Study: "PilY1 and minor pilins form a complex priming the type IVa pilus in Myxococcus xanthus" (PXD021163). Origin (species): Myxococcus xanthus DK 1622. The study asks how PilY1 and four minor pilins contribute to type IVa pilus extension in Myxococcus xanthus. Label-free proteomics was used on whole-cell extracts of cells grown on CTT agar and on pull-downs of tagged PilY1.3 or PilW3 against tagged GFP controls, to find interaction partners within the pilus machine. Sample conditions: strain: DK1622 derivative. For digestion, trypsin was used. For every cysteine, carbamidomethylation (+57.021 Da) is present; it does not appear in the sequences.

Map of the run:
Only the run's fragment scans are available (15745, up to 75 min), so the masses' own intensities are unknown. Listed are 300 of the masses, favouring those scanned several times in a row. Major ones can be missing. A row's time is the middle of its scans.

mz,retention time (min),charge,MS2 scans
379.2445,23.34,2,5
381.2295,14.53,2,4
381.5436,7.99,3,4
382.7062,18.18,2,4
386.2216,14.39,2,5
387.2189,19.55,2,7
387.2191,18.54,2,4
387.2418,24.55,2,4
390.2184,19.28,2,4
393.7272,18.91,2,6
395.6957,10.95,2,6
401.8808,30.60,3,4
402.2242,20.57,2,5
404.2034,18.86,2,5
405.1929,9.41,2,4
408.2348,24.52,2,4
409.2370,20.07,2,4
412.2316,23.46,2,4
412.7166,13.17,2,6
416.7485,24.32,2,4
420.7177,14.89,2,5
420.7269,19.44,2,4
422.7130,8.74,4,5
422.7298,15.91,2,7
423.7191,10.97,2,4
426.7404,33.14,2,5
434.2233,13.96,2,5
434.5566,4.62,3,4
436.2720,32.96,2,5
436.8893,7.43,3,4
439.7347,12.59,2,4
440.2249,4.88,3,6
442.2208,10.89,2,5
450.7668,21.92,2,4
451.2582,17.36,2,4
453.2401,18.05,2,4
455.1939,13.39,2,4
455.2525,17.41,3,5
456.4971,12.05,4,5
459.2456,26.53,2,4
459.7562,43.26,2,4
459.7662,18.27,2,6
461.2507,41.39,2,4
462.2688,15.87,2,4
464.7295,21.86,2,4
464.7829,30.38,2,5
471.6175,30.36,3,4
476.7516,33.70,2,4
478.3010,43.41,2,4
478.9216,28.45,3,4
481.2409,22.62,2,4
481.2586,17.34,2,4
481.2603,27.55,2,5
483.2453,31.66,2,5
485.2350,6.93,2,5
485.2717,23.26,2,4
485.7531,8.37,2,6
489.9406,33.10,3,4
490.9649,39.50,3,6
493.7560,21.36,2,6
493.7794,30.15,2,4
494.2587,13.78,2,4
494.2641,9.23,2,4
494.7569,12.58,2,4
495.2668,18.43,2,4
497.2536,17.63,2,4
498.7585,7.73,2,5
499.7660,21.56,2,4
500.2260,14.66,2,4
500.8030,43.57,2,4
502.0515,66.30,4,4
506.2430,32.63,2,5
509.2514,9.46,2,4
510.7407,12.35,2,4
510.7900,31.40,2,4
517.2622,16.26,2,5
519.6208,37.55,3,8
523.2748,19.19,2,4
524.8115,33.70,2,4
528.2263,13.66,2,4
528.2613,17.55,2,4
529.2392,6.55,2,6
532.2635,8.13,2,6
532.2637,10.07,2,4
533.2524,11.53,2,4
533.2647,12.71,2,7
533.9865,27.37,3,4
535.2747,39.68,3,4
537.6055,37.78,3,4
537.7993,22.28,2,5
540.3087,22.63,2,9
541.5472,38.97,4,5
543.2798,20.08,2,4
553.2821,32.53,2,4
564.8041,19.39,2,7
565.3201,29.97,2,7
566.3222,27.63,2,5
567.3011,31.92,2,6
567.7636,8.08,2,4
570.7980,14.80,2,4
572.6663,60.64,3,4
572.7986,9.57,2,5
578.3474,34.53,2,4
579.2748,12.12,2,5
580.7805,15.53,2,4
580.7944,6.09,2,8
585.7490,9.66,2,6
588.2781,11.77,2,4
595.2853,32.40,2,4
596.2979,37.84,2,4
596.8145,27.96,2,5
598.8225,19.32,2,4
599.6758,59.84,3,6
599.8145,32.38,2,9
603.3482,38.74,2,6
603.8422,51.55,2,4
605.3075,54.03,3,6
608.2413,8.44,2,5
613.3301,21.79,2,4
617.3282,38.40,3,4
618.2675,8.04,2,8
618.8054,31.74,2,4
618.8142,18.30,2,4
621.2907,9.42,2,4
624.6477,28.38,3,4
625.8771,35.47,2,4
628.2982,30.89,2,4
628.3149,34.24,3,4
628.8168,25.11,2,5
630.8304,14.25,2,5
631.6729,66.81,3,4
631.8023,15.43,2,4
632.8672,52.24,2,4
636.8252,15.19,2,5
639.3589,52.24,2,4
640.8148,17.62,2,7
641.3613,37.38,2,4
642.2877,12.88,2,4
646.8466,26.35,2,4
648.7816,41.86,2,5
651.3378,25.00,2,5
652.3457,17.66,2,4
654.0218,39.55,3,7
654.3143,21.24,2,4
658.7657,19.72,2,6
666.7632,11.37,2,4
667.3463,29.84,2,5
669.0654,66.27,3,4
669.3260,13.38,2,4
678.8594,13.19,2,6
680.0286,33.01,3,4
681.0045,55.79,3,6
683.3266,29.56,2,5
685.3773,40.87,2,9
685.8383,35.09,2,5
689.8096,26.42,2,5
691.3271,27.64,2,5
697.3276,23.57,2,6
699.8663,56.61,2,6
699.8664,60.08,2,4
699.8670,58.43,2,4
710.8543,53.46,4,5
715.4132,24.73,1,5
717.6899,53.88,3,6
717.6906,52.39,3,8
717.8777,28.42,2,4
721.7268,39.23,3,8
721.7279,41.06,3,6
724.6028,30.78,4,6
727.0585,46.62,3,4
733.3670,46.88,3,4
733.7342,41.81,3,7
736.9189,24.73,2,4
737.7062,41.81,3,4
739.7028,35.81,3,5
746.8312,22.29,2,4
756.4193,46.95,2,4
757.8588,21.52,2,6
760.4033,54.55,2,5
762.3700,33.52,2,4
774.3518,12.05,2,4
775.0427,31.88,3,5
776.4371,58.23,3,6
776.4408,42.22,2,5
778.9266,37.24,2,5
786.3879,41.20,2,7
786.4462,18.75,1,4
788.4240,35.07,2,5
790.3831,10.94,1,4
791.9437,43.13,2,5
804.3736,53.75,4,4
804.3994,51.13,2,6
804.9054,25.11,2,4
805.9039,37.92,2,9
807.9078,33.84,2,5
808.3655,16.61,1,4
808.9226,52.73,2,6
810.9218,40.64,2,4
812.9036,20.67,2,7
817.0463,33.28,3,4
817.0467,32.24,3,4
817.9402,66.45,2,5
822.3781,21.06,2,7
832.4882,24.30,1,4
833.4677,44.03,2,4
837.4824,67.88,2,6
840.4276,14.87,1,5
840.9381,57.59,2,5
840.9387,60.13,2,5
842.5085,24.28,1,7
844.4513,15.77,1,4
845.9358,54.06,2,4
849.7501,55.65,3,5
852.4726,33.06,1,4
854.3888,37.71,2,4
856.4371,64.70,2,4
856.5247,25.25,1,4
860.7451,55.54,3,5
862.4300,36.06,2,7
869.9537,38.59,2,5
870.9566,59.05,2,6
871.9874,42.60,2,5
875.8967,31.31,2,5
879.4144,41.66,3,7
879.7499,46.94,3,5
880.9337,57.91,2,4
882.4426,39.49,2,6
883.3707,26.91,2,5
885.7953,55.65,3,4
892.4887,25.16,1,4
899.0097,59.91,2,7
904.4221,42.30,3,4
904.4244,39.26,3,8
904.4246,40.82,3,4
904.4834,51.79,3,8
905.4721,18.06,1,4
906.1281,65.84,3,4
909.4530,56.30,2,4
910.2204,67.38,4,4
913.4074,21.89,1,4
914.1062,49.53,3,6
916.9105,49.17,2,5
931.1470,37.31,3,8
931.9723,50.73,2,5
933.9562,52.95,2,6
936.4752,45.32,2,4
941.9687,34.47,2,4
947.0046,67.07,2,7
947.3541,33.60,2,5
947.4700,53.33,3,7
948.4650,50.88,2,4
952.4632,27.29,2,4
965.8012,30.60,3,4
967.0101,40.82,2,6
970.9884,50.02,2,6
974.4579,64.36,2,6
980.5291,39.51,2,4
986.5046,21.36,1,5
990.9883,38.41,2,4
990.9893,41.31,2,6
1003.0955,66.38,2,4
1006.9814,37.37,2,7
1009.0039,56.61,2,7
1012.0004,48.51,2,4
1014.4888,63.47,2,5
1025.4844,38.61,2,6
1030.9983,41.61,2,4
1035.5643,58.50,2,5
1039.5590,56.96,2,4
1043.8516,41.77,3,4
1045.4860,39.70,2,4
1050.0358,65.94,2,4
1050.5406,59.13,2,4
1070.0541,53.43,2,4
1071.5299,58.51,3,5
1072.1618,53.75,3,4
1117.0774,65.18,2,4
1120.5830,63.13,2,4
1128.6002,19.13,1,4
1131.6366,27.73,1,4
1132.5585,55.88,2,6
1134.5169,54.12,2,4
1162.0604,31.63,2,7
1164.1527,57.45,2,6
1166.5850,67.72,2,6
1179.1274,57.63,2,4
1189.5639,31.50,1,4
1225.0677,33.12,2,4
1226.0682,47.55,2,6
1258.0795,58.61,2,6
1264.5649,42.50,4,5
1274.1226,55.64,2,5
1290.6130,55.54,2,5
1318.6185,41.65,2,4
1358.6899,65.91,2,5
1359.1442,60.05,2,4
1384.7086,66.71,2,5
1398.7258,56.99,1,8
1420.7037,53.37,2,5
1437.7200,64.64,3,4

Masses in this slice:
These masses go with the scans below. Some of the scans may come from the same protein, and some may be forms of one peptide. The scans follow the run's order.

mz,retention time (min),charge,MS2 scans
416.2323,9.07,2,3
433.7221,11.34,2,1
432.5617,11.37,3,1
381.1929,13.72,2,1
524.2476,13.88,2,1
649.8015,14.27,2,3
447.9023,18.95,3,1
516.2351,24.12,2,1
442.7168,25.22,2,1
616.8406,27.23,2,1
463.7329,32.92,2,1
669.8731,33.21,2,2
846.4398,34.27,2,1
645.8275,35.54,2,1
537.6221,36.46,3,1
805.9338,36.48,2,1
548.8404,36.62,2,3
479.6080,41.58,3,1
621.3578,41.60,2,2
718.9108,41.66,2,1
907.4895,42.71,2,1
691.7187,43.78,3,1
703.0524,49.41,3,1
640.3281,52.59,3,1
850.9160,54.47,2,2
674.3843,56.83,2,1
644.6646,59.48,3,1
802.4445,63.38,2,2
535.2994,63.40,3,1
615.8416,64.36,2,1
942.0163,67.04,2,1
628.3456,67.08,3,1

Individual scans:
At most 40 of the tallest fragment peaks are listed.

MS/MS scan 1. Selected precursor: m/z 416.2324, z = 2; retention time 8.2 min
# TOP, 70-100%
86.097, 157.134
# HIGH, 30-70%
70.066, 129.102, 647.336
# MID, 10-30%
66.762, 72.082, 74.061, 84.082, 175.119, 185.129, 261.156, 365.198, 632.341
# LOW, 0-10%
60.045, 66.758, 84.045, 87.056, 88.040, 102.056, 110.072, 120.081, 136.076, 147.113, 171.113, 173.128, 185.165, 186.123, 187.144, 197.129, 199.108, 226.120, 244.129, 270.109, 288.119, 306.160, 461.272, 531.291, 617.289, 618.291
Assigned peaks: 147.113 y(1) +K, 261.156 y(2) +N, 461.272 y(4) +TV, 647.336 y(6) +GE, 185.129 b(2) +AL, 129.102 y(1)-H2O, 244.129 y(2)-NH3, 157.134 a(2), 171.113 int LG, 270.109 int GET-H2O, 288.119 int GET, 72.082 imm(V), 74.061 imm(T), 84.045 imm(E-H2O), 84.082 imm(K-NH3), 86.097 imm(L/I), 87.056 imm(N), 102.056 imm(E)
Candidates:
1. ALGETVNK - 0.98
From: MotA/TolQ/ExbB proton channel family protein (MXAN_4669, Q1D3D8)

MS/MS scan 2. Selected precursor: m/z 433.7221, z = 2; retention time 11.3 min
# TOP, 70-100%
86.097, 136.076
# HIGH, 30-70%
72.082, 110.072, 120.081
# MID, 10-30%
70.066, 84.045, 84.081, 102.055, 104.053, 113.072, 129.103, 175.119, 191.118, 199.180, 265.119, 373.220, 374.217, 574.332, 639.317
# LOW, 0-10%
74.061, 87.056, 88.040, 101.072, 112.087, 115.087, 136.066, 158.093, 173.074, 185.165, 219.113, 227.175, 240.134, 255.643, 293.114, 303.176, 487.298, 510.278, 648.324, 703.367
Assigned peaks: 175.119 y(1) +R, 374.217 y(4) +GAA, 487.298 y(5) +L, 574.332 y(6) +S, 703.367 y(7) +E, 293.114 b(2) +YE, 158.093 y(1)-NH3, 265.119 a(2), 84.045 imm(E-H2O), 86.097 imm(L/I), 102.055 imm(E), 112.087 imm(R-NH3), 136.076 imm(Y)
Candidates:
1. YESLGAAR - 0.99
From: 3-hydroxyacyl-CoA dehydrogenase (MXAN_5136, Q1D233)

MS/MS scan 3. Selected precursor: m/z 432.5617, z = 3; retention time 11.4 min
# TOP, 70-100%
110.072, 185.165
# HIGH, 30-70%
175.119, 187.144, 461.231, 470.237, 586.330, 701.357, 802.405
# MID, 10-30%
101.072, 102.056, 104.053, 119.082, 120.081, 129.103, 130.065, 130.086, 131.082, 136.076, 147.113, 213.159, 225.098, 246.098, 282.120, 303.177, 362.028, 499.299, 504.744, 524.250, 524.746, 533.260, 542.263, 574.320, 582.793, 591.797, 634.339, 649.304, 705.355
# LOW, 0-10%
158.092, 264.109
Assigned peaks: 175.119 y(1) +R, 499.299 y(4) +PNL, 586.330 y(5) +S, 701.357 y(6) +D, 802.405 y(7) +T, 470.237 y(8)++ +H, 542.263 y(10)++ +GS, 591.797 y(11)++ +V, 213.159 b(2) +LV, 504.744 b(10)++, 158.092 y(1)-NH3, 461.231 y(8)-H2O++, 533.260 y(10)-H2O++, 582.793 y(11)-H2O++, 185.165 a(2), 225.098 int SH, 264.109 int GSH-H2O, 282.120 int GSH, 110.072 imm(H)
Candidates:
1. LVGSHTDSPNLR - 0.99
From: M18 family aminopeptidase (MXAN_2382, Q1D9S1)

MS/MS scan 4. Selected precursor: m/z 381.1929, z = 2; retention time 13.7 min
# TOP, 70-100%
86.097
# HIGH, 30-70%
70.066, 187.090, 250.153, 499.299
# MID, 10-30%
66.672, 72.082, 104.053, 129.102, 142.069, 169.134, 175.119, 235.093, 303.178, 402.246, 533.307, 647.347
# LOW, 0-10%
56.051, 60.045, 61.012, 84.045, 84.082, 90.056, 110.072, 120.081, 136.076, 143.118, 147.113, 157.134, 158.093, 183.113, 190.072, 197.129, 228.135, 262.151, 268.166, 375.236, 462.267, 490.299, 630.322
Assigned peaks: 175.119 y(1) +R, 303.178 y(3) +AG, 402.246 y(4) +V, 499.299 y(5) +P, 250.153 y(5)++, 158.093 y(1)-NH3, 235.093 a(2), 169.134 int PV-CO, 197.129 int PV, 228.135 int VAG, 268.166 int PVA, 70.066 imm(P), 72.082 imm(V), 104.053 imm(M)
Candidates:
1. MMPVAGR - 0.99
From: UDP-N-acetylmuramoyl-L-alanyl-D-glutamate--2,6-diaminopimelate ligase (murE, Q1D0S5)

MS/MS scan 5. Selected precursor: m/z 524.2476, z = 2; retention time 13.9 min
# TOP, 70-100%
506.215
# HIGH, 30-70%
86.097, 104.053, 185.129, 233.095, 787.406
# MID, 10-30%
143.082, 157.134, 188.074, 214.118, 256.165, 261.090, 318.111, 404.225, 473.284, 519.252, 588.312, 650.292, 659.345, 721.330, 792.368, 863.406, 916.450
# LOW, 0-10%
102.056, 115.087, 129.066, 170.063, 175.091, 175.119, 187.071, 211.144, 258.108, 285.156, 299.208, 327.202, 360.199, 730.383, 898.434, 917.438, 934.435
Assigned peaks: 175.119 y(1) +R, 360.199 y(3) +NA, 473.284 y(4) +L, 588.312 y(5) +D, 659.345 y(6) +A, 730.383 y(7) +A, 787.406 y(8) +G, 916.450 y(9) +E, 261.090 b(2) +ME, 318.111 b(3) +G, 898.434 y(9)-H2O, 233.095 a(2), 115.087 int AA-CO, 129.066 int GA, 143.082 int AA, 187.071 int EG, 258.108 int EGA, 86.097 imm(L/I), 102.056 imm(E), 104.053 imm(M)
Candidates:
1. MEGAADLNAR - 0.99
From: Uncharacterized protein (MXAN_1916, Q1DB13)
Looks chimeric with: LAAAAMDATGR (2+, m/z 524.27): 185.129 b(2), 256.165 b(3), 327.202 b(4), 404.225 y(4), 519.252 y(5), 650.292 y(6), 721.330 y(7), 792.368 y(8), 863.406 y(9), 934.435 y(10)

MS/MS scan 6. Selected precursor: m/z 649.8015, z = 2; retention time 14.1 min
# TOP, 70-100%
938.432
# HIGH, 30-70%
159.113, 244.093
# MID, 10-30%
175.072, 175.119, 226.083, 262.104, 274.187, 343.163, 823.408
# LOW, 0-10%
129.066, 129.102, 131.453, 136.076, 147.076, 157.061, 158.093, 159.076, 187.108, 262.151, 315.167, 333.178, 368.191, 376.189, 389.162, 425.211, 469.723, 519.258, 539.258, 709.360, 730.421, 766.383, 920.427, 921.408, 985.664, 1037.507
Assigned peaks: 175.119 y(1) +R, 262.151 y(2) +S, 425.211 y(3) +Y, 539.258 y(4) +N, 709.360 y(6) +GL, 766.383 y(7) +G, 823.408 y(8) +G, 938.432 y(9) +D, 469.723 y(9)++, 1037.507 y(10) +V, 519.258 y(10)++, 175.072 b(2) +SS, 262.104 b(3) +S, 158.093 y(1)-NH3, 920.427 y(9)-H2O, 921.408 y(9)-NH3, 157.061 b(2)-H2O, 244.093 b(3)-H2O, 343.163 b(4)-H2O, 147.076 a(2), 159.113 int SV-CO, 187.108 int SV, 136.076 imm(Y)
Candidates:
1. SSSVDGGGLNYSR - 0.99
From: Uncharacterized protein (MXAN_1916, Q1DB13)

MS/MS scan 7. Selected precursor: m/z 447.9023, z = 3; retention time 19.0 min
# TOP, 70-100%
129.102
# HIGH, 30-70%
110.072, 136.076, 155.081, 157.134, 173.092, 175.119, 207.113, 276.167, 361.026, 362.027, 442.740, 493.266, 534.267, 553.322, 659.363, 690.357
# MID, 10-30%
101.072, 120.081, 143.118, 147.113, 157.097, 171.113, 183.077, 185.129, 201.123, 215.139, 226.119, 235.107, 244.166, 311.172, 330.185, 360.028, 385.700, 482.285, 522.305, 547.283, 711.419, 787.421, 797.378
Assigned peaks: 175.119 y(1) +R, 276.167 y(2) +T, 522.305 y(4) +FV, 659.363 y(5) +H, 330.185 y(5)++, 787.421 y(6) +Q, 442.740 y(7)++ +P, 493.266 y(8)++ +T, 385.700 y(6)-NH3++, 183.077 b(2)-H2O, 173.092 a(2), 101.072 imm(Q), 110.072 imm(H), 120.081 imm(F)
Candidates:
1. EAGVTPQHFVTR - 0.99
From: M18 family aminopeptidase (MXAN_2382, Q1D9S1)

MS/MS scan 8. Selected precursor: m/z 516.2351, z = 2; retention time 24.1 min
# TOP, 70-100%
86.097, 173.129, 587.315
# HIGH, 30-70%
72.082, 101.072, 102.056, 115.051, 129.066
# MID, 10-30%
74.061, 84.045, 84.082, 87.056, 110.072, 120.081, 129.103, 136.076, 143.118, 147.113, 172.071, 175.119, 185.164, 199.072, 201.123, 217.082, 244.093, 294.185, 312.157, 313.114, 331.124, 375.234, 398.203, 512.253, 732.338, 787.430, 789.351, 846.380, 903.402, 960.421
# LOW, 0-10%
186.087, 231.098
Assigned peaks: 147.113 y(1) +K, 294.185 y(2) +F, 512.253 y(4) +SM, 732.338 y(6) +GY, 789.351 y(7) +G, 846.380 y(8) +G, 903.402 y(9) +G, 960.421 y(10) +G, 129.066 b(2) +AG, 186.087 b(3) +G, 129.103 y(1)-H2O, 101.072 a(2), 172.071 int GGG, 84.082 imm(K-NH3), 120.081 imm(F), 136.076 imm(Y)
Candidates:
1. AGGGGGYSMFK - 0.99
From: 2',3'-cyclic-nucleotide 2'-phosphodiesterase (MXAN_6266, Q1CYX8)

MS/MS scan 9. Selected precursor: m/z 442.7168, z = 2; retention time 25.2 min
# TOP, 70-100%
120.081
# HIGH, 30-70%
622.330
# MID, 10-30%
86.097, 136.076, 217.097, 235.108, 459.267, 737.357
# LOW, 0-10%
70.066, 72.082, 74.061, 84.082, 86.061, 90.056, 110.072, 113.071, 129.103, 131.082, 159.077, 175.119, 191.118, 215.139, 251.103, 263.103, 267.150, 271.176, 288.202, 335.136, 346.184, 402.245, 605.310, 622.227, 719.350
Assigned peaks: 175.119 y(1) +R, 288.202 y(2) +L, 402.245 y(3) +N, 459.267 y(4) +G, 622.330 y(5) +Y, 737.357 y(6) +D, 263.103 b(2) +FD, 271.176 y(2)-NH3, 605.310 y(5)-NH3, 719.350 y(6)-H2O, 235.108 a(2), 335.136 int YGN, 86.097 imm(L/I), 120.081 imm(F), 136.076 imm(Y)
Candidates:
1. FDYGNLR - 0.99
From: Uncharacterized protein (MXAN_1916, Q1DB13)

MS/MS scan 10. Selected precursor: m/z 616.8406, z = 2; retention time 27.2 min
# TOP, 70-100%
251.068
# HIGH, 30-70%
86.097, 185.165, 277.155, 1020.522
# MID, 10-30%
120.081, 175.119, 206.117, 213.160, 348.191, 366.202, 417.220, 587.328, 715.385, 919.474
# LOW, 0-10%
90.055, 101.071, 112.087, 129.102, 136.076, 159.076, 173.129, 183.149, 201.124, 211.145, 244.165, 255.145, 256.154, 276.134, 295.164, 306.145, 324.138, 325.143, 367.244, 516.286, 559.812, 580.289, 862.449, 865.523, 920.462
Assigned peaks: 175.119 y(1) +R, 417.220 y(3) +NQ, 516.286 y(4) +V, 587.328 y(5) +A, 715.385 y(6) +Q, 862.449 y(7) +F, 919.474 y(8) +G, 1020.522 y(9) +T, 213.160 b(2) +LV, 185.165 a(2), 159.076 int TG, 173.129 int VT-CO, 201.124 int VT, 276.134 int FQ, 306.145 int TGF, 86.097 imm(L/I), 101.071 imm(Q), 112.087 imm(R-NH3), 120.081 imm(F)
Candidates:
1. LVTGFQAVNQR - 0.99
From: 3-hydroxyacyl-CoA dehydrogenase (MXAN_5136, Q1D233)

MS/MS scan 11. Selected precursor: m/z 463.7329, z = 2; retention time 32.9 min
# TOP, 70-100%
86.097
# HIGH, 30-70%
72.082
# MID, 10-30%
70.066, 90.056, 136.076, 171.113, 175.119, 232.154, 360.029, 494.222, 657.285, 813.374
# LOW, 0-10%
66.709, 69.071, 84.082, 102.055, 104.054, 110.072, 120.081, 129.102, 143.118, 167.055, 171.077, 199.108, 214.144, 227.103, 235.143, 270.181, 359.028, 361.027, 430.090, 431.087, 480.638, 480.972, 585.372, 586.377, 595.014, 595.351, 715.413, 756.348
Assigned peaks: 175.119 y(1) +R, 494.222 y(4) +GMM, 657.285 y(5) +Y, 756.348 y(6) +V, 813.374 y(7) +G, 171.113 b(2) +IG, 270.181 b(3) +V, 143.118 a(2), 72.082 imm(V), 86.097 imm(L/I), 104.054 imm(M), 136.076 imm(Y)
Candidates:
1. IGVYGMMR - 0.99
From: 3-hydroxyacyl-CoA dehydrogenase (MXAN_5136, Q1D233)

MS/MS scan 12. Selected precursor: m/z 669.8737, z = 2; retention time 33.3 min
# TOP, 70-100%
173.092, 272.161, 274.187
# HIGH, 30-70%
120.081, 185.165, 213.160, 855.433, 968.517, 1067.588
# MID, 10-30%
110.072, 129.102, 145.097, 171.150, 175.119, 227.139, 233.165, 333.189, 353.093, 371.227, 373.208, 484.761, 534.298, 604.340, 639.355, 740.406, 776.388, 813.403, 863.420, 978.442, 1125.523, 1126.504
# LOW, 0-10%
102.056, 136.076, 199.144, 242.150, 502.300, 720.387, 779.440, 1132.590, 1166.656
Assigned peaks: 175.119 y(1) +R, 274.187 y(2) +V, 502.300 y(4) +LD, 639.355 y(5) +H, 740.406 y(6) +T, 855.433 y(7) +D, 968.517 y(8) +L, 484.761 y(8)++, 1067.588 y(9) +V, 534.298 y(9)++, 1166.656 y(10) +V, 173.092 b(2) +TA, 272.161 b(3) +V, 371.227 b(4) +V, 145.097 a(2), 171.150 int VV-CO, 199.144 int VV, 110.072 imm(H)
Candidates:
1. TAVVLDTHLDVR - 0.99
From: Uncharacterized protein (MXAN_1916, Q1DB13)
Looks chimeric with: VLFDSGDASISAR (2+, m/z 669.34): 213.160 b(2), 333.189 y(3), 604.340 y(6), 776.388 y(8), 863.420 y(9), 1125.523 y(11)

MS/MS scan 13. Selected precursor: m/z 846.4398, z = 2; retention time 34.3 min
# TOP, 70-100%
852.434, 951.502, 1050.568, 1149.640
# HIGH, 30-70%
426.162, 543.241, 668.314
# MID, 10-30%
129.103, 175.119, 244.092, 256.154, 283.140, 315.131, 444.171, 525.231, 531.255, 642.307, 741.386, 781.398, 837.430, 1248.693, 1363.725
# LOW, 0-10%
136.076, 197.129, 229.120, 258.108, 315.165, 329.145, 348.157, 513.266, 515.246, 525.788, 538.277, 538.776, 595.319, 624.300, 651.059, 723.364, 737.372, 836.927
Assigned peaks: 175.119 y(1) +R, 531.255 y(5), 668.314 y(6) +H, 781.398 y(7) +I, 852.434 y(8) +A, 951.502 y(9) +V, 1050.568 y(10) +V, 525.788 y(10)++, 1149.640 y(11) +V, 1248.693 y(12) +V, 1363.725 y(13) +D, 258.108 b(3) +EAG, 329.145 b(4) +A, 444.171 b(5) +D, 543.241 b(6) +V, 642.307 b(7) +V, 741.386 b(8) +V, 426.162 b(5)-H2O, 525.231 b(6)-H2O, 624.300 b(7)-H2O, 723.364 b(8)-H2O, 515.246 a(6), 837.430 parent-H2O++, 244.092 int GAD, 315.131 int AGAD
Candidates:
1. EAGADVVVVAIHSGPDR - 0.99
From: 2',3'-cyclic-nucleotide 2'-phosphodiesterase (MXAN_6266, Q1CYX8)

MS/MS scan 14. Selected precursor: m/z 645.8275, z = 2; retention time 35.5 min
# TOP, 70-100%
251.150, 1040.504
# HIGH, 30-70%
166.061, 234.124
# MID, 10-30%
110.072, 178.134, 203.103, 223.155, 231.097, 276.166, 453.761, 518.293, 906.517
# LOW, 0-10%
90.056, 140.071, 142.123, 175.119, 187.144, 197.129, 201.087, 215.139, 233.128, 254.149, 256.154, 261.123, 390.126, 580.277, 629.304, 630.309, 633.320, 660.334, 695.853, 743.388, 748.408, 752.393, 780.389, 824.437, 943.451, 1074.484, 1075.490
Assigned peaks: 175.119 y(1) +R, 276.166 y(2) +T, 518.293 y(4) +LE, 633.320 y(5) +D, 780.389 y(6) +F, 943.451 y(7) +Y, 1040.504 y(8) +P, 251.150 b(2) +LH, 580.277 y(9)-H2O++, 223.155 a(2), 203.103 int ET-CO, 231.097 int ET, 233.128 int PY-CO, 261.123 int PY, 110.072 imm(H)
Candidates:
1. LHPYFDLETR - 0.99
From: Uncharacterized protein (MXAN_1916, Q1DB13)

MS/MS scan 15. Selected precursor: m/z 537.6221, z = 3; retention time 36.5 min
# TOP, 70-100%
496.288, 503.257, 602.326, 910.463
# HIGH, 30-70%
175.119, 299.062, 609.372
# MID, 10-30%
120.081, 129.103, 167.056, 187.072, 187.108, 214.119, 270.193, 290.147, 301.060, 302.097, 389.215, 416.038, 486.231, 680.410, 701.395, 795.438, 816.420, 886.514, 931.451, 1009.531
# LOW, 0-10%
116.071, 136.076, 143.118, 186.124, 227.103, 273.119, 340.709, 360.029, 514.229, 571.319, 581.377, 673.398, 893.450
Assigned peaks: 175.119 y(1) +R, 290.147 y(2) +D, 389.215 y(3) +V, 503.257 y(4) +N, 602.326 y(5) +V, 701.395 y(6) +V, 816.420 y(7) +D, 931.451 y(8) +D, 270.193 b(2) +RI, 496.288 b(4) +PE, 609.372 b(5) +I, 680.410 b(6) +A, 340.709 b(6)++, 795.438 b(7) +D, 910.463 b(8) +D, 1009.531 b(9) +V, 273.119 y(2)-NH3, 486.231 y(4)-NH3, 581.377 a(5), 186.124 int VN-CO, 187.072 int AD, 214.119 int VN, 227.103 int PE, 302.097 int ADD
Candidates:
1. RIPEIADDVVNVDR - 0.99
From: 3-hydroxyacyl-CoA dehydrogenase (MXAN_5136, Q1D233)

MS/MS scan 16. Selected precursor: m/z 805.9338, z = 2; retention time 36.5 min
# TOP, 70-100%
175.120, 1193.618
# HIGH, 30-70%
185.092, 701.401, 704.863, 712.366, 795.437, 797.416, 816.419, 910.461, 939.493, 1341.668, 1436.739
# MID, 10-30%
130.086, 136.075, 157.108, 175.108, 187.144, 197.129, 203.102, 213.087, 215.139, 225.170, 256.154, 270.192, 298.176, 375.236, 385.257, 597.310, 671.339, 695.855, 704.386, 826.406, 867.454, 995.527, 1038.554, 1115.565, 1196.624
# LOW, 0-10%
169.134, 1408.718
Same neutral mass as scan 15, at another charge and at about the same time. Shared peaks include scan 15's b(2), b(7), b(8), y(1), y(6) and y(7).
Assigned peaks: 175.120 y(1) +R, 701.401 y(6), 816.419 y(7) +D, 1115.565 y(10) +IAD, 1341.668 y(12) +PE, 671.339 y(12)++, 270.192 b(2) +RI, 795.437 b(7), 910.461 b(8) +D, 1436.739 b(13), 157.108 y(1)-H2O, 797.416 parent-NH3++
Candidates:
1. RIPEIADDVVNVDR - 0.90
From: 3-hydroxyacyl-CoA dehydrogenase (MXAN_5136, Q1D233)

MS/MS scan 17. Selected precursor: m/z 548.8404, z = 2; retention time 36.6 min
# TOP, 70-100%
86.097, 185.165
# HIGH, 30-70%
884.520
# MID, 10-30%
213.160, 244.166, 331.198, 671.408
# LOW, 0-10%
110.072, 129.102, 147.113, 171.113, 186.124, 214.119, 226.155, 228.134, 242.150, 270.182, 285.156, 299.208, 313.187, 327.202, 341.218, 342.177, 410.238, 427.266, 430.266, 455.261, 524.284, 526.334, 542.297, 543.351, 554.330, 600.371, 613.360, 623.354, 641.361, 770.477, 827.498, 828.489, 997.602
Assigned peaks: 147.113 y(1) +K, 244.166 y(2) +P, 331.198 y(3) +S, 430.266 y(4) +V, 543.351 y(5) +L, 600.371 y(6) +G, 671.408 y(7) +A, 770.477 y(8) +V, 827.498 y(9) +G, 884.520 y(10) +G, 997.602 y(11) +I, 213.160 b(2) +VI, 270.182 b(3) +G, 327.202 b(4) +G, 554.330 b(7) +VAG, 129.102 y(1)-H2O, 226.155 y(2)-H2O, 313.187 y(3)-H2O, 185.165 a(2), 299.208 a(4), 526.334 a(7), 171.113 int IG, 214.119 int GGV, 228.134 int IGG, 242.150 int AGL, 285.156 int GGVA, 341.218 int VAGL, 86.097 imm(L/I)
Candidates:
1. VIGGVAGLVSPK - 0.99
From: Uncharacterized protein (MXAN_1916, Q1DB13)

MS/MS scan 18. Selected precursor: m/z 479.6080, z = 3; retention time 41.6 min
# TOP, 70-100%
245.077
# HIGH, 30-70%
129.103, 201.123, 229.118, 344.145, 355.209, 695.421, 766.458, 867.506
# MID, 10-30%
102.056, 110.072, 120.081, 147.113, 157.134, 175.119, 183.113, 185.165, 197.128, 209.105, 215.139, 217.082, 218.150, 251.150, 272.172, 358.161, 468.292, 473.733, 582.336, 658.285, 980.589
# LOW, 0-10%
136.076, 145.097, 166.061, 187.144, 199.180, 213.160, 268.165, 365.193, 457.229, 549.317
Assigned peaks: 147.113 y(1) +K, 218.150 y(2) +A, 355.209 y(3) +H, 468.292 y(4) +L, 582.336 y(5) +N, 695.421 y(6) +L, 766.458 y(7) +A, 867.506 y(8) +T, 980.589 y(9) +L, 229.118 b(2) +ID, 358.161 b(3) +E, 457.229 b(4) +V, 129.103 y(1)-H2O, 201.123 a(2), 185.165 int VL-CO, 187.144 int LT-CO, 197.128 int LT-H2O, 209.105 int HA, 213.160 int VL, 215.139 int LT, 217.082 int DE-CO, 245.077 int DE, 251.150 int LH, 344.145 int DEV, 365.193 int NLH, 102.056 imm(E), 110.072 imm(H)
Candidates:
1. IDEVLTALNLHAK - 0.99
From: ABC transporter, ATP-binding protein (MXAN_0554, Q1DEV0)

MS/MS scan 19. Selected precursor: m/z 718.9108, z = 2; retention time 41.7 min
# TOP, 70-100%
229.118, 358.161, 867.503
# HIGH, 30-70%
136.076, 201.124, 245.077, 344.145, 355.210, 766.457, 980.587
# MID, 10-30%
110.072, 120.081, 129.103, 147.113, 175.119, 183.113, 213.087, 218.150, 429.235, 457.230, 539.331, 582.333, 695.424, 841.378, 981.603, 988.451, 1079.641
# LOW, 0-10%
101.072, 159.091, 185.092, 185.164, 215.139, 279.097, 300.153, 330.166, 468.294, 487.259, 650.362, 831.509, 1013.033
Same neutral mass as scan 18, in a different charge state and at about the same time. Shared peaks include that scan's y(2), y(3), y(4), y(5), y(6), y(7), y(8) and y(9).
Assigned peaks: 147.113 y(1) +K, 218.150 y(2) +A, 355.210 y(3) +H, 468.294 y(4) +L, 582.333 y(5) +N, 695.424 y(6) +L, 766.457 y(7) +A, 867.503 y(8) +T, 980.587 y(9) +L, 229.118 b(2) +ID, 358.161 b(3) +E, 457.230 b(4) +V, 129.103 y(1)-H2O, 201.124 a(2), 330.166 a(3), 429.235 a(4), 215.139 int LT, 245.077 int DE, 344.145 int DEV, 110.072 imm(H)
Candidates:
1. IDEVLTALNLHAK - 0.99
From: ABC transporter, ATP-binding protein (MXAN_0554, Q1DEV0)

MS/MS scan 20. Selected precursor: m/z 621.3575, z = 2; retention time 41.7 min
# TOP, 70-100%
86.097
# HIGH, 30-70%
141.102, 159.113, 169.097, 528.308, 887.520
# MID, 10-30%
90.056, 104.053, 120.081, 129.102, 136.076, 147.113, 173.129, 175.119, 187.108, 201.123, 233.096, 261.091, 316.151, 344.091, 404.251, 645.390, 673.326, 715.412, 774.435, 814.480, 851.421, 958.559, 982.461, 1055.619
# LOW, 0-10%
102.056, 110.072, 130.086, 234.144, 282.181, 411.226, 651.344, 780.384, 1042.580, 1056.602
Assigned peaks: 147.113 y(1) +K, 234.144 y(2) +S, 404.251 y(4) +GL, 645.390 y(6) +LQ, 774.435 y(7) +E, 887.520 y(8) +L, 958.559 y(9) +A, 1055.619 y(10) +P, 528.308 y(10)++, 187.108 b(2) +SV, 129.102 y(1)-H2O, 130.086 y(1)-NH3, 169.097 b(2)-H2O, 159.113 a(2), 173.129 int LS-CO, 201.123 int LS, 282.181 int PAL, 411.226 int PALE, 86.097 imm(L/I), 102.056 imm(E)
Candidates:
1. SVPALELQGLSK - 0.99
From: ABC transporter, ATP-binding protein (MXAN_0554, Q1DEV0)

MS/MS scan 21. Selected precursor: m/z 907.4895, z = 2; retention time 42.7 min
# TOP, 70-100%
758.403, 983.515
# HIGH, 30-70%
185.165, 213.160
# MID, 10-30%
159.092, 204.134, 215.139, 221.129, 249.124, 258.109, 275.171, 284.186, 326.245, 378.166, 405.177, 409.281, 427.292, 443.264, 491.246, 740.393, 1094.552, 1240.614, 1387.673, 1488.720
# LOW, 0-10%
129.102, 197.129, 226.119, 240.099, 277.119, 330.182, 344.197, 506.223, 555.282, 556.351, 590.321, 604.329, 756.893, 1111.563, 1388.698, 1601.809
Assigned peaks: 204.134 y(2) +GK, 275.171 y(3) +A, 491.246 y(5) +SE, 604.329 y(6) +L, 758.403 y(8) +PG, 983.515 y(10) +PQ, 1111.563 y(11) +Q, 1240.614 y(12) +E, 1387.673 y(13) +F, 1488.720 y(14) +T, 1601.809 y(15) +I, 213.160 b(2) +VI, 326.245 b(3) +I, 427.292 b(4) +T, 129.102 y(1)-H2O, 740.393 y(8)-H2O, 1094.552 y(11)-NH3, 409.281 b(4)-H2O, 556.351 b(5)-H2O, 185.165 a(2), 197.129 int IT-H2O, 215.139 int IT, 221.129 int TF-CO, 226.119 int QP, 240.099 int EQ-H2O, 249.124 int TF, 258.109 int EQ, 277.119 int FE, 378.166 int TFE, 405.177 int FEQ, 506.223 int TFEQ
Candidates:
1. VIITFEQPQPGLSEAGK - 0.99
From: ABC transporter, ATP-binding protein (MXAN_0554, Q1DEV0)

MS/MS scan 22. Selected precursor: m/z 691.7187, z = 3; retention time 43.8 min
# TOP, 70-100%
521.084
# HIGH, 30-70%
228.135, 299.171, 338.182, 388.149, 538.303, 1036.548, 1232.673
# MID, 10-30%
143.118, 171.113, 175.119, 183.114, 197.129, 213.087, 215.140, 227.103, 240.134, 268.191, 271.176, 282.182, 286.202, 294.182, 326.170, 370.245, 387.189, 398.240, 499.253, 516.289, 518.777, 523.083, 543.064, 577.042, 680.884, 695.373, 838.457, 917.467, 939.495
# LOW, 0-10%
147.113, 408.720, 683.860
Assigned peaks: 147.113 y(1) +K, 294.182 y(2) +F, 538.303 y(4) +PF, 939.495 y(8), 1036.548 y(9) +P, 518.777 y(9)++, 1232.673 y(11) +PV, 680.884 y(12)++ +K, 838.457 y(15)++ +VSE, 228.135 b(3) +GAV, 299.171 b(4) +A, 398.240 b(5) +V, 695.373 b(8)-H2O, 271.176 a(4), 370.245 a(5), 143.118 int AV-CO, 171.113 int AV, 197.129 int PV, 499.253 int PSSQV
Candidates:
1. GAVAVVSEKPVPSSQVPFFK - 0.99
From: UDP-N-acetylmuramoyl-L-alanyl-D-glutamate--2,6-diaminopimelate ligase (murE, Q1D0S5)

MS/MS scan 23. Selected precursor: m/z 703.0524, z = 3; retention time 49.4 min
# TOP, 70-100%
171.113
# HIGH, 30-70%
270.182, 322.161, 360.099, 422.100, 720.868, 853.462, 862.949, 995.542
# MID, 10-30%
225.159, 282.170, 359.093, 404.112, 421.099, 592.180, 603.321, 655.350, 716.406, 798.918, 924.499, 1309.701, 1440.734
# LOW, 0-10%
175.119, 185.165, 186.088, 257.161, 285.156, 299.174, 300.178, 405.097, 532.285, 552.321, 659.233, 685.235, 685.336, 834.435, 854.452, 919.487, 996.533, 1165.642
Assigned peaks: 175.119 y(1) +R, 532.285 y(5), 603.321 y(6) +A, 716.406 y(7) +L, 853.462 y(8) +H, 924.499 y(9) +A, 995.542 y(10) +A, 1165.642 y(12) +GI, 1309.701 y(14) +GS, 655.350 y(14)++, 1440.734 y(15) +M, 720.868 y(15)++, 798.918 y(17)++ +GV, 834.435 y(18)++ +A, 862.949 y(19)++ +G, 919.487 y(20)++ +L, 171.113 b(2) +VA, 270.182 b(3) +V, 257.161 y(2)-NH3, 186.088 int AN, 285.156 int GAGV, 299.174 int LAN
Candidates:
1. VAVLGAGVMGSGIAAHLANSGVR - 0.99
From: 3-hydroxyacyl-CoA dehydrogenase (MXAN_5136, Q1D233)

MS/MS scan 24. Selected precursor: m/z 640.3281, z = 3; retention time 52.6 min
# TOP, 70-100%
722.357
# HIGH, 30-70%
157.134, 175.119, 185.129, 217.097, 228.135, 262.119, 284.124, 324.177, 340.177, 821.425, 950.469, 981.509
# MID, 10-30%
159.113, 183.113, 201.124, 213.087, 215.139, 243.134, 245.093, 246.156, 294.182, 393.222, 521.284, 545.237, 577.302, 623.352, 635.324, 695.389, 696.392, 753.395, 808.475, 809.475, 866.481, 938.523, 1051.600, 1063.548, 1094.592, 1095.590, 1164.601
Assigned peaks: 175.119 y(1) +R, 246.156 y(2) +A, 393.222 y(3) +F, 521.284 y(4) +Q, 635.324 y(5) +N, 722.357 y(6) +S, 821.425 y(7) +V, 950.469 y(8) +E, 1063.548 y(9) +L, 1164.601 y(10) +T, 262.119 b(2) +FN, 545.237 b(5) +PDA, 245.093 b(2)-NH3, 213.087 int PD, 215.139 int LT, 243.134 int LE, 284.124 int PDA
Candidates:
1. FNPDAPLTLEVSNQFAR - 0.99
From: Uncharacterized protein (MXAN_1916, Q1DB13)

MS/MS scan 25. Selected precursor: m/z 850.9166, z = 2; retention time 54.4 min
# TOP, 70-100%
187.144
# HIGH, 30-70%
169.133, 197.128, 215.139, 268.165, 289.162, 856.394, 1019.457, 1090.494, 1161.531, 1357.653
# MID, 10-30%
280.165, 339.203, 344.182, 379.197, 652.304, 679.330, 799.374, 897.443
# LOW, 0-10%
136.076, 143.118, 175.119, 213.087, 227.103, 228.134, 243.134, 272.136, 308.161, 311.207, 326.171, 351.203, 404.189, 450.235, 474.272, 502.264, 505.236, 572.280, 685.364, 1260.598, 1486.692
Assigned peaks: 175.119 y(1) +R, 289.162 y(2) +N, 404.189 y(3) +D, 505.236 y(4) +T, 652.304 y(5) +F, 799.374 y(6) +F, 856.394 y(7) +G, 1019.457 y(8) +Y, 1090.494 y(9) +A, 1161.531 y(10) +A, 1260.598 y(11) +V, 1357.653 y(12) +P, 679.330 y(12)++, 1486.692 y(13) +E, 215.139 b(2) +TL, 344.182 b(3) +E, 272.136 y(2)-NH3, 197.128 b(2)-H2O, 326.171 b(3)-H2O, 187.144 a(2), 227.103 int EP, 243.134 int LE, 268.165 int PVA, 339.203 int PVAA, 502.264 int PVAAY, 136.076 imm(Y)
Candidates:
1. TLEPVAAYGFFTDNR - 0.99
From: Uncharacterized protein (MXAN_1916, Q1DB13)

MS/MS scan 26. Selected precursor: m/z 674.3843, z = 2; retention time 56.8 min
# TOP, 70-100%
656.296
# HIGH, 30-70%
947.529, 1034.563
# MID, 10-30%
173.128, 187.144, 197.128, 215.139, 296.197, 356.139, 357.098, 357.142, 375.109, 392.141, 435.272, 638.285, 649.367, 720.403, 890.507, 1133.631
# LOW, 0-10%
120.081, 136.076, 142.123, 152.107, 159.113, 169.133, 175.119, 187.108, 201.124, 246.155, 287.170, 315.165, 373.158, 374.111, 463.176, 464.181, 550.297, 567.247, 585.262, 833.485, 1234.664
Assigned peaks: 175.119 y(1) +R, 435.272 y(3) +FL, 550.297 y(4) +D, 649.367 y(5) +V, 720.403 y(6) +A, 833.485 y(7) +L, 890.507 y(8) +G, 947.529 y(9) +G, 1034.563 y(10) +S, 1133.631 y(11) +V, 215.139 b(2) +LT, 197.128 b(2)-H2O, 296.197 b(3)-H2O, 187.144 a(2), 159.113 int VS-CO, 173.128 int TV-CO, 187.108 int VS, 201.124 int TV, 315.165 int SGGL, 120.081 imm(F)
Candidates:
1. LTVSGGLAVDFLR - 0.99
From: Uncharacterized protein (MXAN_1916, Q1DB13)

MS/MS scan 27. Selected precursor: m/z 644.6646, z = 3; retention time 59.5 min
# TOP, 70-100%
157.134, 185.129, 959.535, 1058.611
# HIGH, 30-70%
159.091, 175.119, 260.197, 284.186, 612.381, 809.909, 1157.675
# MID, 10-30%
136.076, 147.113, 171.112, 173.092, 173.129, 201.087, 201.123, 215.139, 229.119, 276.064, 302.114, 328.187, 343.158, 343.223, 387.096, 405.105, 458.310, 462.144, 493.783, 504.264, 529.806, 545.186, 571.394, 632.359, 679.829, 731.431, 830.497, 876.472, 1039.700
Assigned peaks: 147.113 y(1) +K, 260.197 y(2) +L, 504.264 y(4) +ED, 632.359 y(5) +K, 731.431 y(6) +V, 830.497 y(7) +V, 959.535 y(8) +E, 1058.611 y(9) +V, 529.806 y(9)++, 1157.675 y(10) +V, 809.909 y(13)++ +CDW, 185.129 b(2) +IA, 157.134 a(2), 173.092 int AE-CO, 201.087 int AE, 201.123 int VE-CO, 229.119 int VE, 276.064 int CD, 302.114 int DW, 328.187 int VVE, 387.096 int ECD-H2O, 405.105 int ECD, 462.144 int CDW, 159.091 imm(W)
Candidates:
1. IAECDWVVEVVKEDLK - 0.99
From: 3-hydroxyacyl-CoA dehydrogenase (MXAN_5136, Q1D233)

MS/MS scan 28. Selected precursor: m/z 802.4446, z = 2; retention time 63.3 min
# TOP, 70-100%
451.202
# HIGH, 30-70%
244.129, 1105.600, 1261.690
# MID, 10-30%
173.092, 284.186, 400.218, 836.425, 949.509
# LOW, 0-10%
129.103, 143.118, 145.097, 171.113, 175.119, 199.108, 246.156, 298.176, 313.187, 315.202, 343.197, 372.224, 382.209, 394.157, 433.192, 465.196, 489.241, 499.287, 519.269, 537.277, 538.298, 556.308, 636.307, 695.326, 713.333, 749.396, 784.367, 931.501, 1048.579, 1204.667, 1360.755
Assigned peaks: 175.119 y(1) +R, 246.156 y(2) +A, 489.241 y(4) +NE, 636.307 y(5) +F, 749.396 y(6) +L, 836.425 y(7) +S, 949.509 y(8) +L, 1048.579 y(9) +V, 1105.600 y(10) +G, 1204.667 y(11) +V, 1261.690 y(12) +G, 1360.755 y(13) +V, 173.092 b(2) +TA, 244.129 b(3) +A, 343.197 b(4) +V, 400.218 b(5) +G, 499.287 b(6) +V, 556.308 b(7) +G, 931.501 y(8)-H2O, 382.209 b(5)-H2O, 538.298 b(7)-H2O, 145.097 a(2), 315.202 a(4), 372.224 a(5), 143.118 int AV-CO, 171.113 int AV, 313.187 int VGVG
Candidates:
1. TAAVGVGVLSLFNEAR - 0.99
From: Uncharacterized protein (MXAN_1916, Q1DB13)

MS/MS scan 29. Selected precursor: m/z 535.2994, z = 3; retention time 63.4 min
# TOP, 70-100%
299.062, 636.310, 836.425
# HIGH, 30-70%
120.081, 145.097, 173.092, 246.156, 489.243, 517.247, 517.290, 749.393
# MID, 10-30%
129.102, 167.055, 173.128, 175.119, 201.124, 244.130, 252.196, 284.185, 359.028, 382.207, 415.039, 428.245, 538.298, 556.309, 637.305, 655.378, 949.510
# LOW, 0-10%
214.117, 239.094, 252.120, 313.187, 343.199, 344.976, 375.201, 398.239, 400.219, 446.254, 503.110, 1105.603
The same neutral mass as scan 28, in a different charge state and at about the same time. Recurring here: that scan's y(1), y(2), y(4), y(5), y(6), y(7), y(8) and y(10).
Assigned peaks: 175.119 y(1) +R, 246.156 y(2) +A, 375.201 y(3) +E, 489.243 y(4) +N, 636.310 y(5) +F, 749.393 y(6) +L, 836.425 y(7) +S, 949.510 y(8) +L, 1105.603 y(10) +GV, 173.092 b(2) +TA, 244.130 b(3) +A, 343.199 b(4) +V, 400.219 b(5) +G, 556.309 b(7) +VG, 655.378 b(8) +V, 382.207 b(5)-H2O, 538.298 b(7)-H2O, 145.097 a(2), 173.128 int LS-CO, 201.124 int LS, 214.117 int GVG, 313.187 int VGVG, 120.081 imm(F)
Candidates:
1. TAAVGVGVLSLFNEAR - 0.99
From: Uncharacterized protein (MXAN_1916, Q1DB13)

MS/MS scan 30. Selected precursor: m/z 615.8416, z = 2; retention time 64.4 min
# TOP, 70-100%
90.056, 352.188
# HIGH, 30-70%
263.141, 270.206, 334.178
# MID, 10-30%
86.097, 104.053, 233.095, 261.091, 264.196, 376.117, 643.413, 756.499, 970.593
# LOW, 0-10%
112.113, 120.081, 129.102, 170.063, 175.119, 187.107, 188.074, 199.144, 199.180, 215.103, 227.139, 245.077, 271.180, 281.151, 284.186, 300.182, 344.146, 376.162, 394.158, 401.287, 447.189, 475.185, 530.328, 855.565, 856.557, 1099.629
Assigned peaks: 175.119 y(1) +R, 401.287 y(3) +IL, 530.328 y(4) +E, 643.413 y(5) +I, 756.499 y(6) +L, 855.565 y(7) +V, 970.593 y(8) +D, 1099.629 y(9) +E, 261.091 b(2) +ME, 376.117 b(3) +D, 475.185 b(4) +V, 271.180 y(2)-NH3, 233.095 a(2), 447.189 a(4), 344.146 int EDV, 86.097 imm(L/I), 104.053 imm(M)
Candidates:
1. MEDVLIEILR - 0.99
From: ABC transporter, ATP-binding protein (MXAN_0554, Q1DEV0)

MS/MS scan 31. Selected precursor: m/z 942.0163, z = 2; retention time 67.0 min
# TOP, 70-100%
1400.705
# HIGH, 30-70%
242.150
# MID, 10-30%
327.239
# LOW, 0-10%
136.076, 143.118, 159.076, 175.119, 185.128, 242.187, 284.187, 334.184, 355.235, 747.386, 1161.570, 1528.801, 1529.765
Assigned peaks: 175.119 y(1) +R, 747.386 y(7), 1161.570 y(10) +WVE, 1400.705 y(13) +PAA, 1528.801 y(14) +K, 185.128 b(2) +AL, 242.150 b(3) +G, 355.235 b(4) +L, 327.239 a(4), 242.187 int LK
Candidates:
1. ALGLKPAAWVEEMLAAGR - 0.90
From: 3-hydroxyacyl-CoA dehydrogenase (MXAN_5136, Q1D233)

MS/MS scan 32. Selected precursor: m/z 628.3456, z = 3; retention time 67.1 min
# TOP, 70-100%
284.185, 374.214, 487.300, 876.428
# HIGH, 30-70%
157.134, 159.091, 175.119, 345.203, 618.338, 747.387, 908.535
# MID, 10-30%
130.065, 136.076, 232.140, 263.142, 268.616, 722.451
Assigned peaks: 175.119 y(1) +R, 232.140 y(2) +G, 374.214 y(4) +AA, 487.300 y(5) +L, 618.338 y(6) +M, 747.387 y(7) +E, 876.428 y(8) +E, 722.451 b(8), 908.535 b(9) +W, 157.134 a(2), 159.091 imm(W)
Candidates:
1. ALGLKPAAWVEEMLAAGR - 0.99
From: 3-hydroxyacyl-CoA dehydrogenase (MXAN_5136, Q1D233)

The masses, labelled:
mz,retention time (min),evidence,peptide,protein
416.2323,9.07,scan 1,ALGETVNK,MotA/TolQ/ExbB proton channel family protein (Q1D3D8)
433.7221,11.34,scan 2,YESLGAAR,3-hydroxyacyl-CoA dehydrogenase (Q1D233)
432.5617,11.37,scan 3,LVGSHTDSPNLR,M18 family aminopeptidase (Q1D9S1)
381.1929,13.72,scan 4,MMPVAGR,murE
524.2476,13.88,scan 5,MEGAADLNAR,Uncharacterized protein (Q1DB13)
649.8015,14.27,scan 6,SSSVDGGGLNYSR,Uncharacterized protein (Q1DB13)
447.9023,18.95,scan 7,EAGVTPQHFVTR,M18 family aminopeptidase (Q1D9S1)
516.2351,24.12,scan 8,AGGGGGYSMFK,"2',3'-cyclic-nucleotide 2'-phosphodiesterase (Q1CYX8)"
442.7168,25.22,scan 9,FDYGNLR,Uncharacterized protein (Q1DB13)
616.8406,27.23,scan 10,LVTGFQAVNQR,3-hydroxyacyl-CoA dehydrogenase (Q1D233)
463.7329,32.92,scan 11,IGVYGMMR,3-hydroxyacyl-CoA dehydrogenase (Q1D233)
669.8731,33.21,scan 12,TAVVLDTHLDVR,Uncharacterized protein (Q1DB13)
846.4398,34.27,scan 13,EAGADVVVVAIHSGPDR,"2',3'-cyclic-nucleotide 2'-phosphodiesterase (Q1CYX8)"
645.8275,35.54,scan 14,LHPYFDLETR,Uncharacterized protein (Q1DB13)
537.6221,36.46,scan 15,RIPEIADDVVNVDR,3-hydroxyacyl-CoA dehydrogenase (Q1D233)
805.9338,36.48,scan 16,RIPEIADDVVNVDR,3-hydroxyacyl-CoA dehydrogenase (Q1D233)
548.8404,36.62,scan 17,VIGGVAGLVSPK,Uncharacterized protein (Q1DB13)
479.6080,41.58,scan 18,IDEVLTALNLHAK,"ABC transporter, ATP-binding protein (Q1DEV0)"
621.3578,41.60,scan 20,SVPALELQGLSK,"ABC transporter, ATP-binding protein (Q1DEV0)"
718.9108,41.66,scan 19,IDEVLTALNLHAK,"ABC transporter, ATP-binding protein (Q1DEV0)"
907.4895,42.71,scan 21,VIITFEQPQPGLSEAGK,"ABC transporter, ATP-binding protein (Q1DEV0)"
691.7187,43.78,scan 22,GAVAVVSEKPVPSSQVPFFK,murE
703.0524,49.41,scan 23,VAVLGAGVMGSGIAAHLANSGVR,3-hydroxyacyl-CoA dehydrogenase (Q1D233)
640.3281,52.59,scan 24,FNPDAPLTLEVSNQFAR,Uncharacterized protein (Q1DB13)
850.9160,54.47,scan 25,TLEPVAAYGFFTDNR,Uncharacterized protein (Q1DB13)
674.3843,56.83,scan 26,LTVSGGLAVDFLR,Uncharacterized protein (Q1DB13)
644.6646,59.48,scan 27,IAECDWVVEVVKEDLK,3-hydroxyacyl-CoA dehydrogenase (Q1D233)
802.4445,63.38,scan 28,TAAVGVGVLSLFNEAR,Uncharacterized protein (Q1DB13)
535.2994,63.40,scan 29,TAAVGVGVLSLFNEAR,Uncharacterized protein (Q1DB13)
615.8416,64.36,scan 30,MEDVLIEILR,"ABC transporter, ATP-binding protein (Q1DEV0)"
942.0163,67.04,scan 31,ALGLKPAAWVEEMLAAGR,3-hydroxyacyl-CoA dehydrogenase (Q1D233)
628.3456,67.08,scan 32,ALGLKPAAWVEEMLAAGR,3-hydroxyacyl-CoA dehydrogenase (Q1D233)

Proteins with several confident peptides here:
- Scans 2, 10, 11, 15, 16, 23, 27, 31 and 32: 7 peptides of 3-hydroxyacyl-CoA dehydrogenase (MXAN_5136, Q1D233). These scans cover residues 8-30, 93-108, 208-215, 326-333, 370-383, 413-430 and 555-565 of its 792 residues.
- Scans 3 and 7: 2 peptides of M18 family aminopeptidase (MXAN_2382, Q1D9S1). These scans cover residues 95-106 and 383-394 of its 450 residues.
- Scans 4 and 22: 2 peptides of UDP-N-acetylmuramoyl-L-alanyl-D-glutamate--2,6-diaminopimelate ligase (murE, Q1D0S5). These scans cover residues 61-80 and 329-335 of its 507 residues.
- Scans 5, 6, 9, 12, 14, 17, 24, 25, 26, 28 and 29: 10 peptides of Uncharacterized protein (MXAN_1916, Q1DB13). These scans cover residues 45-54, 127-153, 159-174, 223-229, 242-253, 268-279, 323-337, 350-362 and 398-410 of its 421 residues.
- Scans 8 and 13: 2 peptides of 2',3'-cyclic-nucleotide 2'-phosphodiesterase (MXAN_6266, Q1CYX8). These scans cover residues 211-227 and 529-539 of its 602 residues.
- Scans 18, 19, 20, 21 and 30: 4 peptides of ABC transporter, ATP-binding protein (MXAN_0554, Q1DEV0). These scans cover residues 2-13, 115-127, 230-246 and 294-303 of its 310 residues.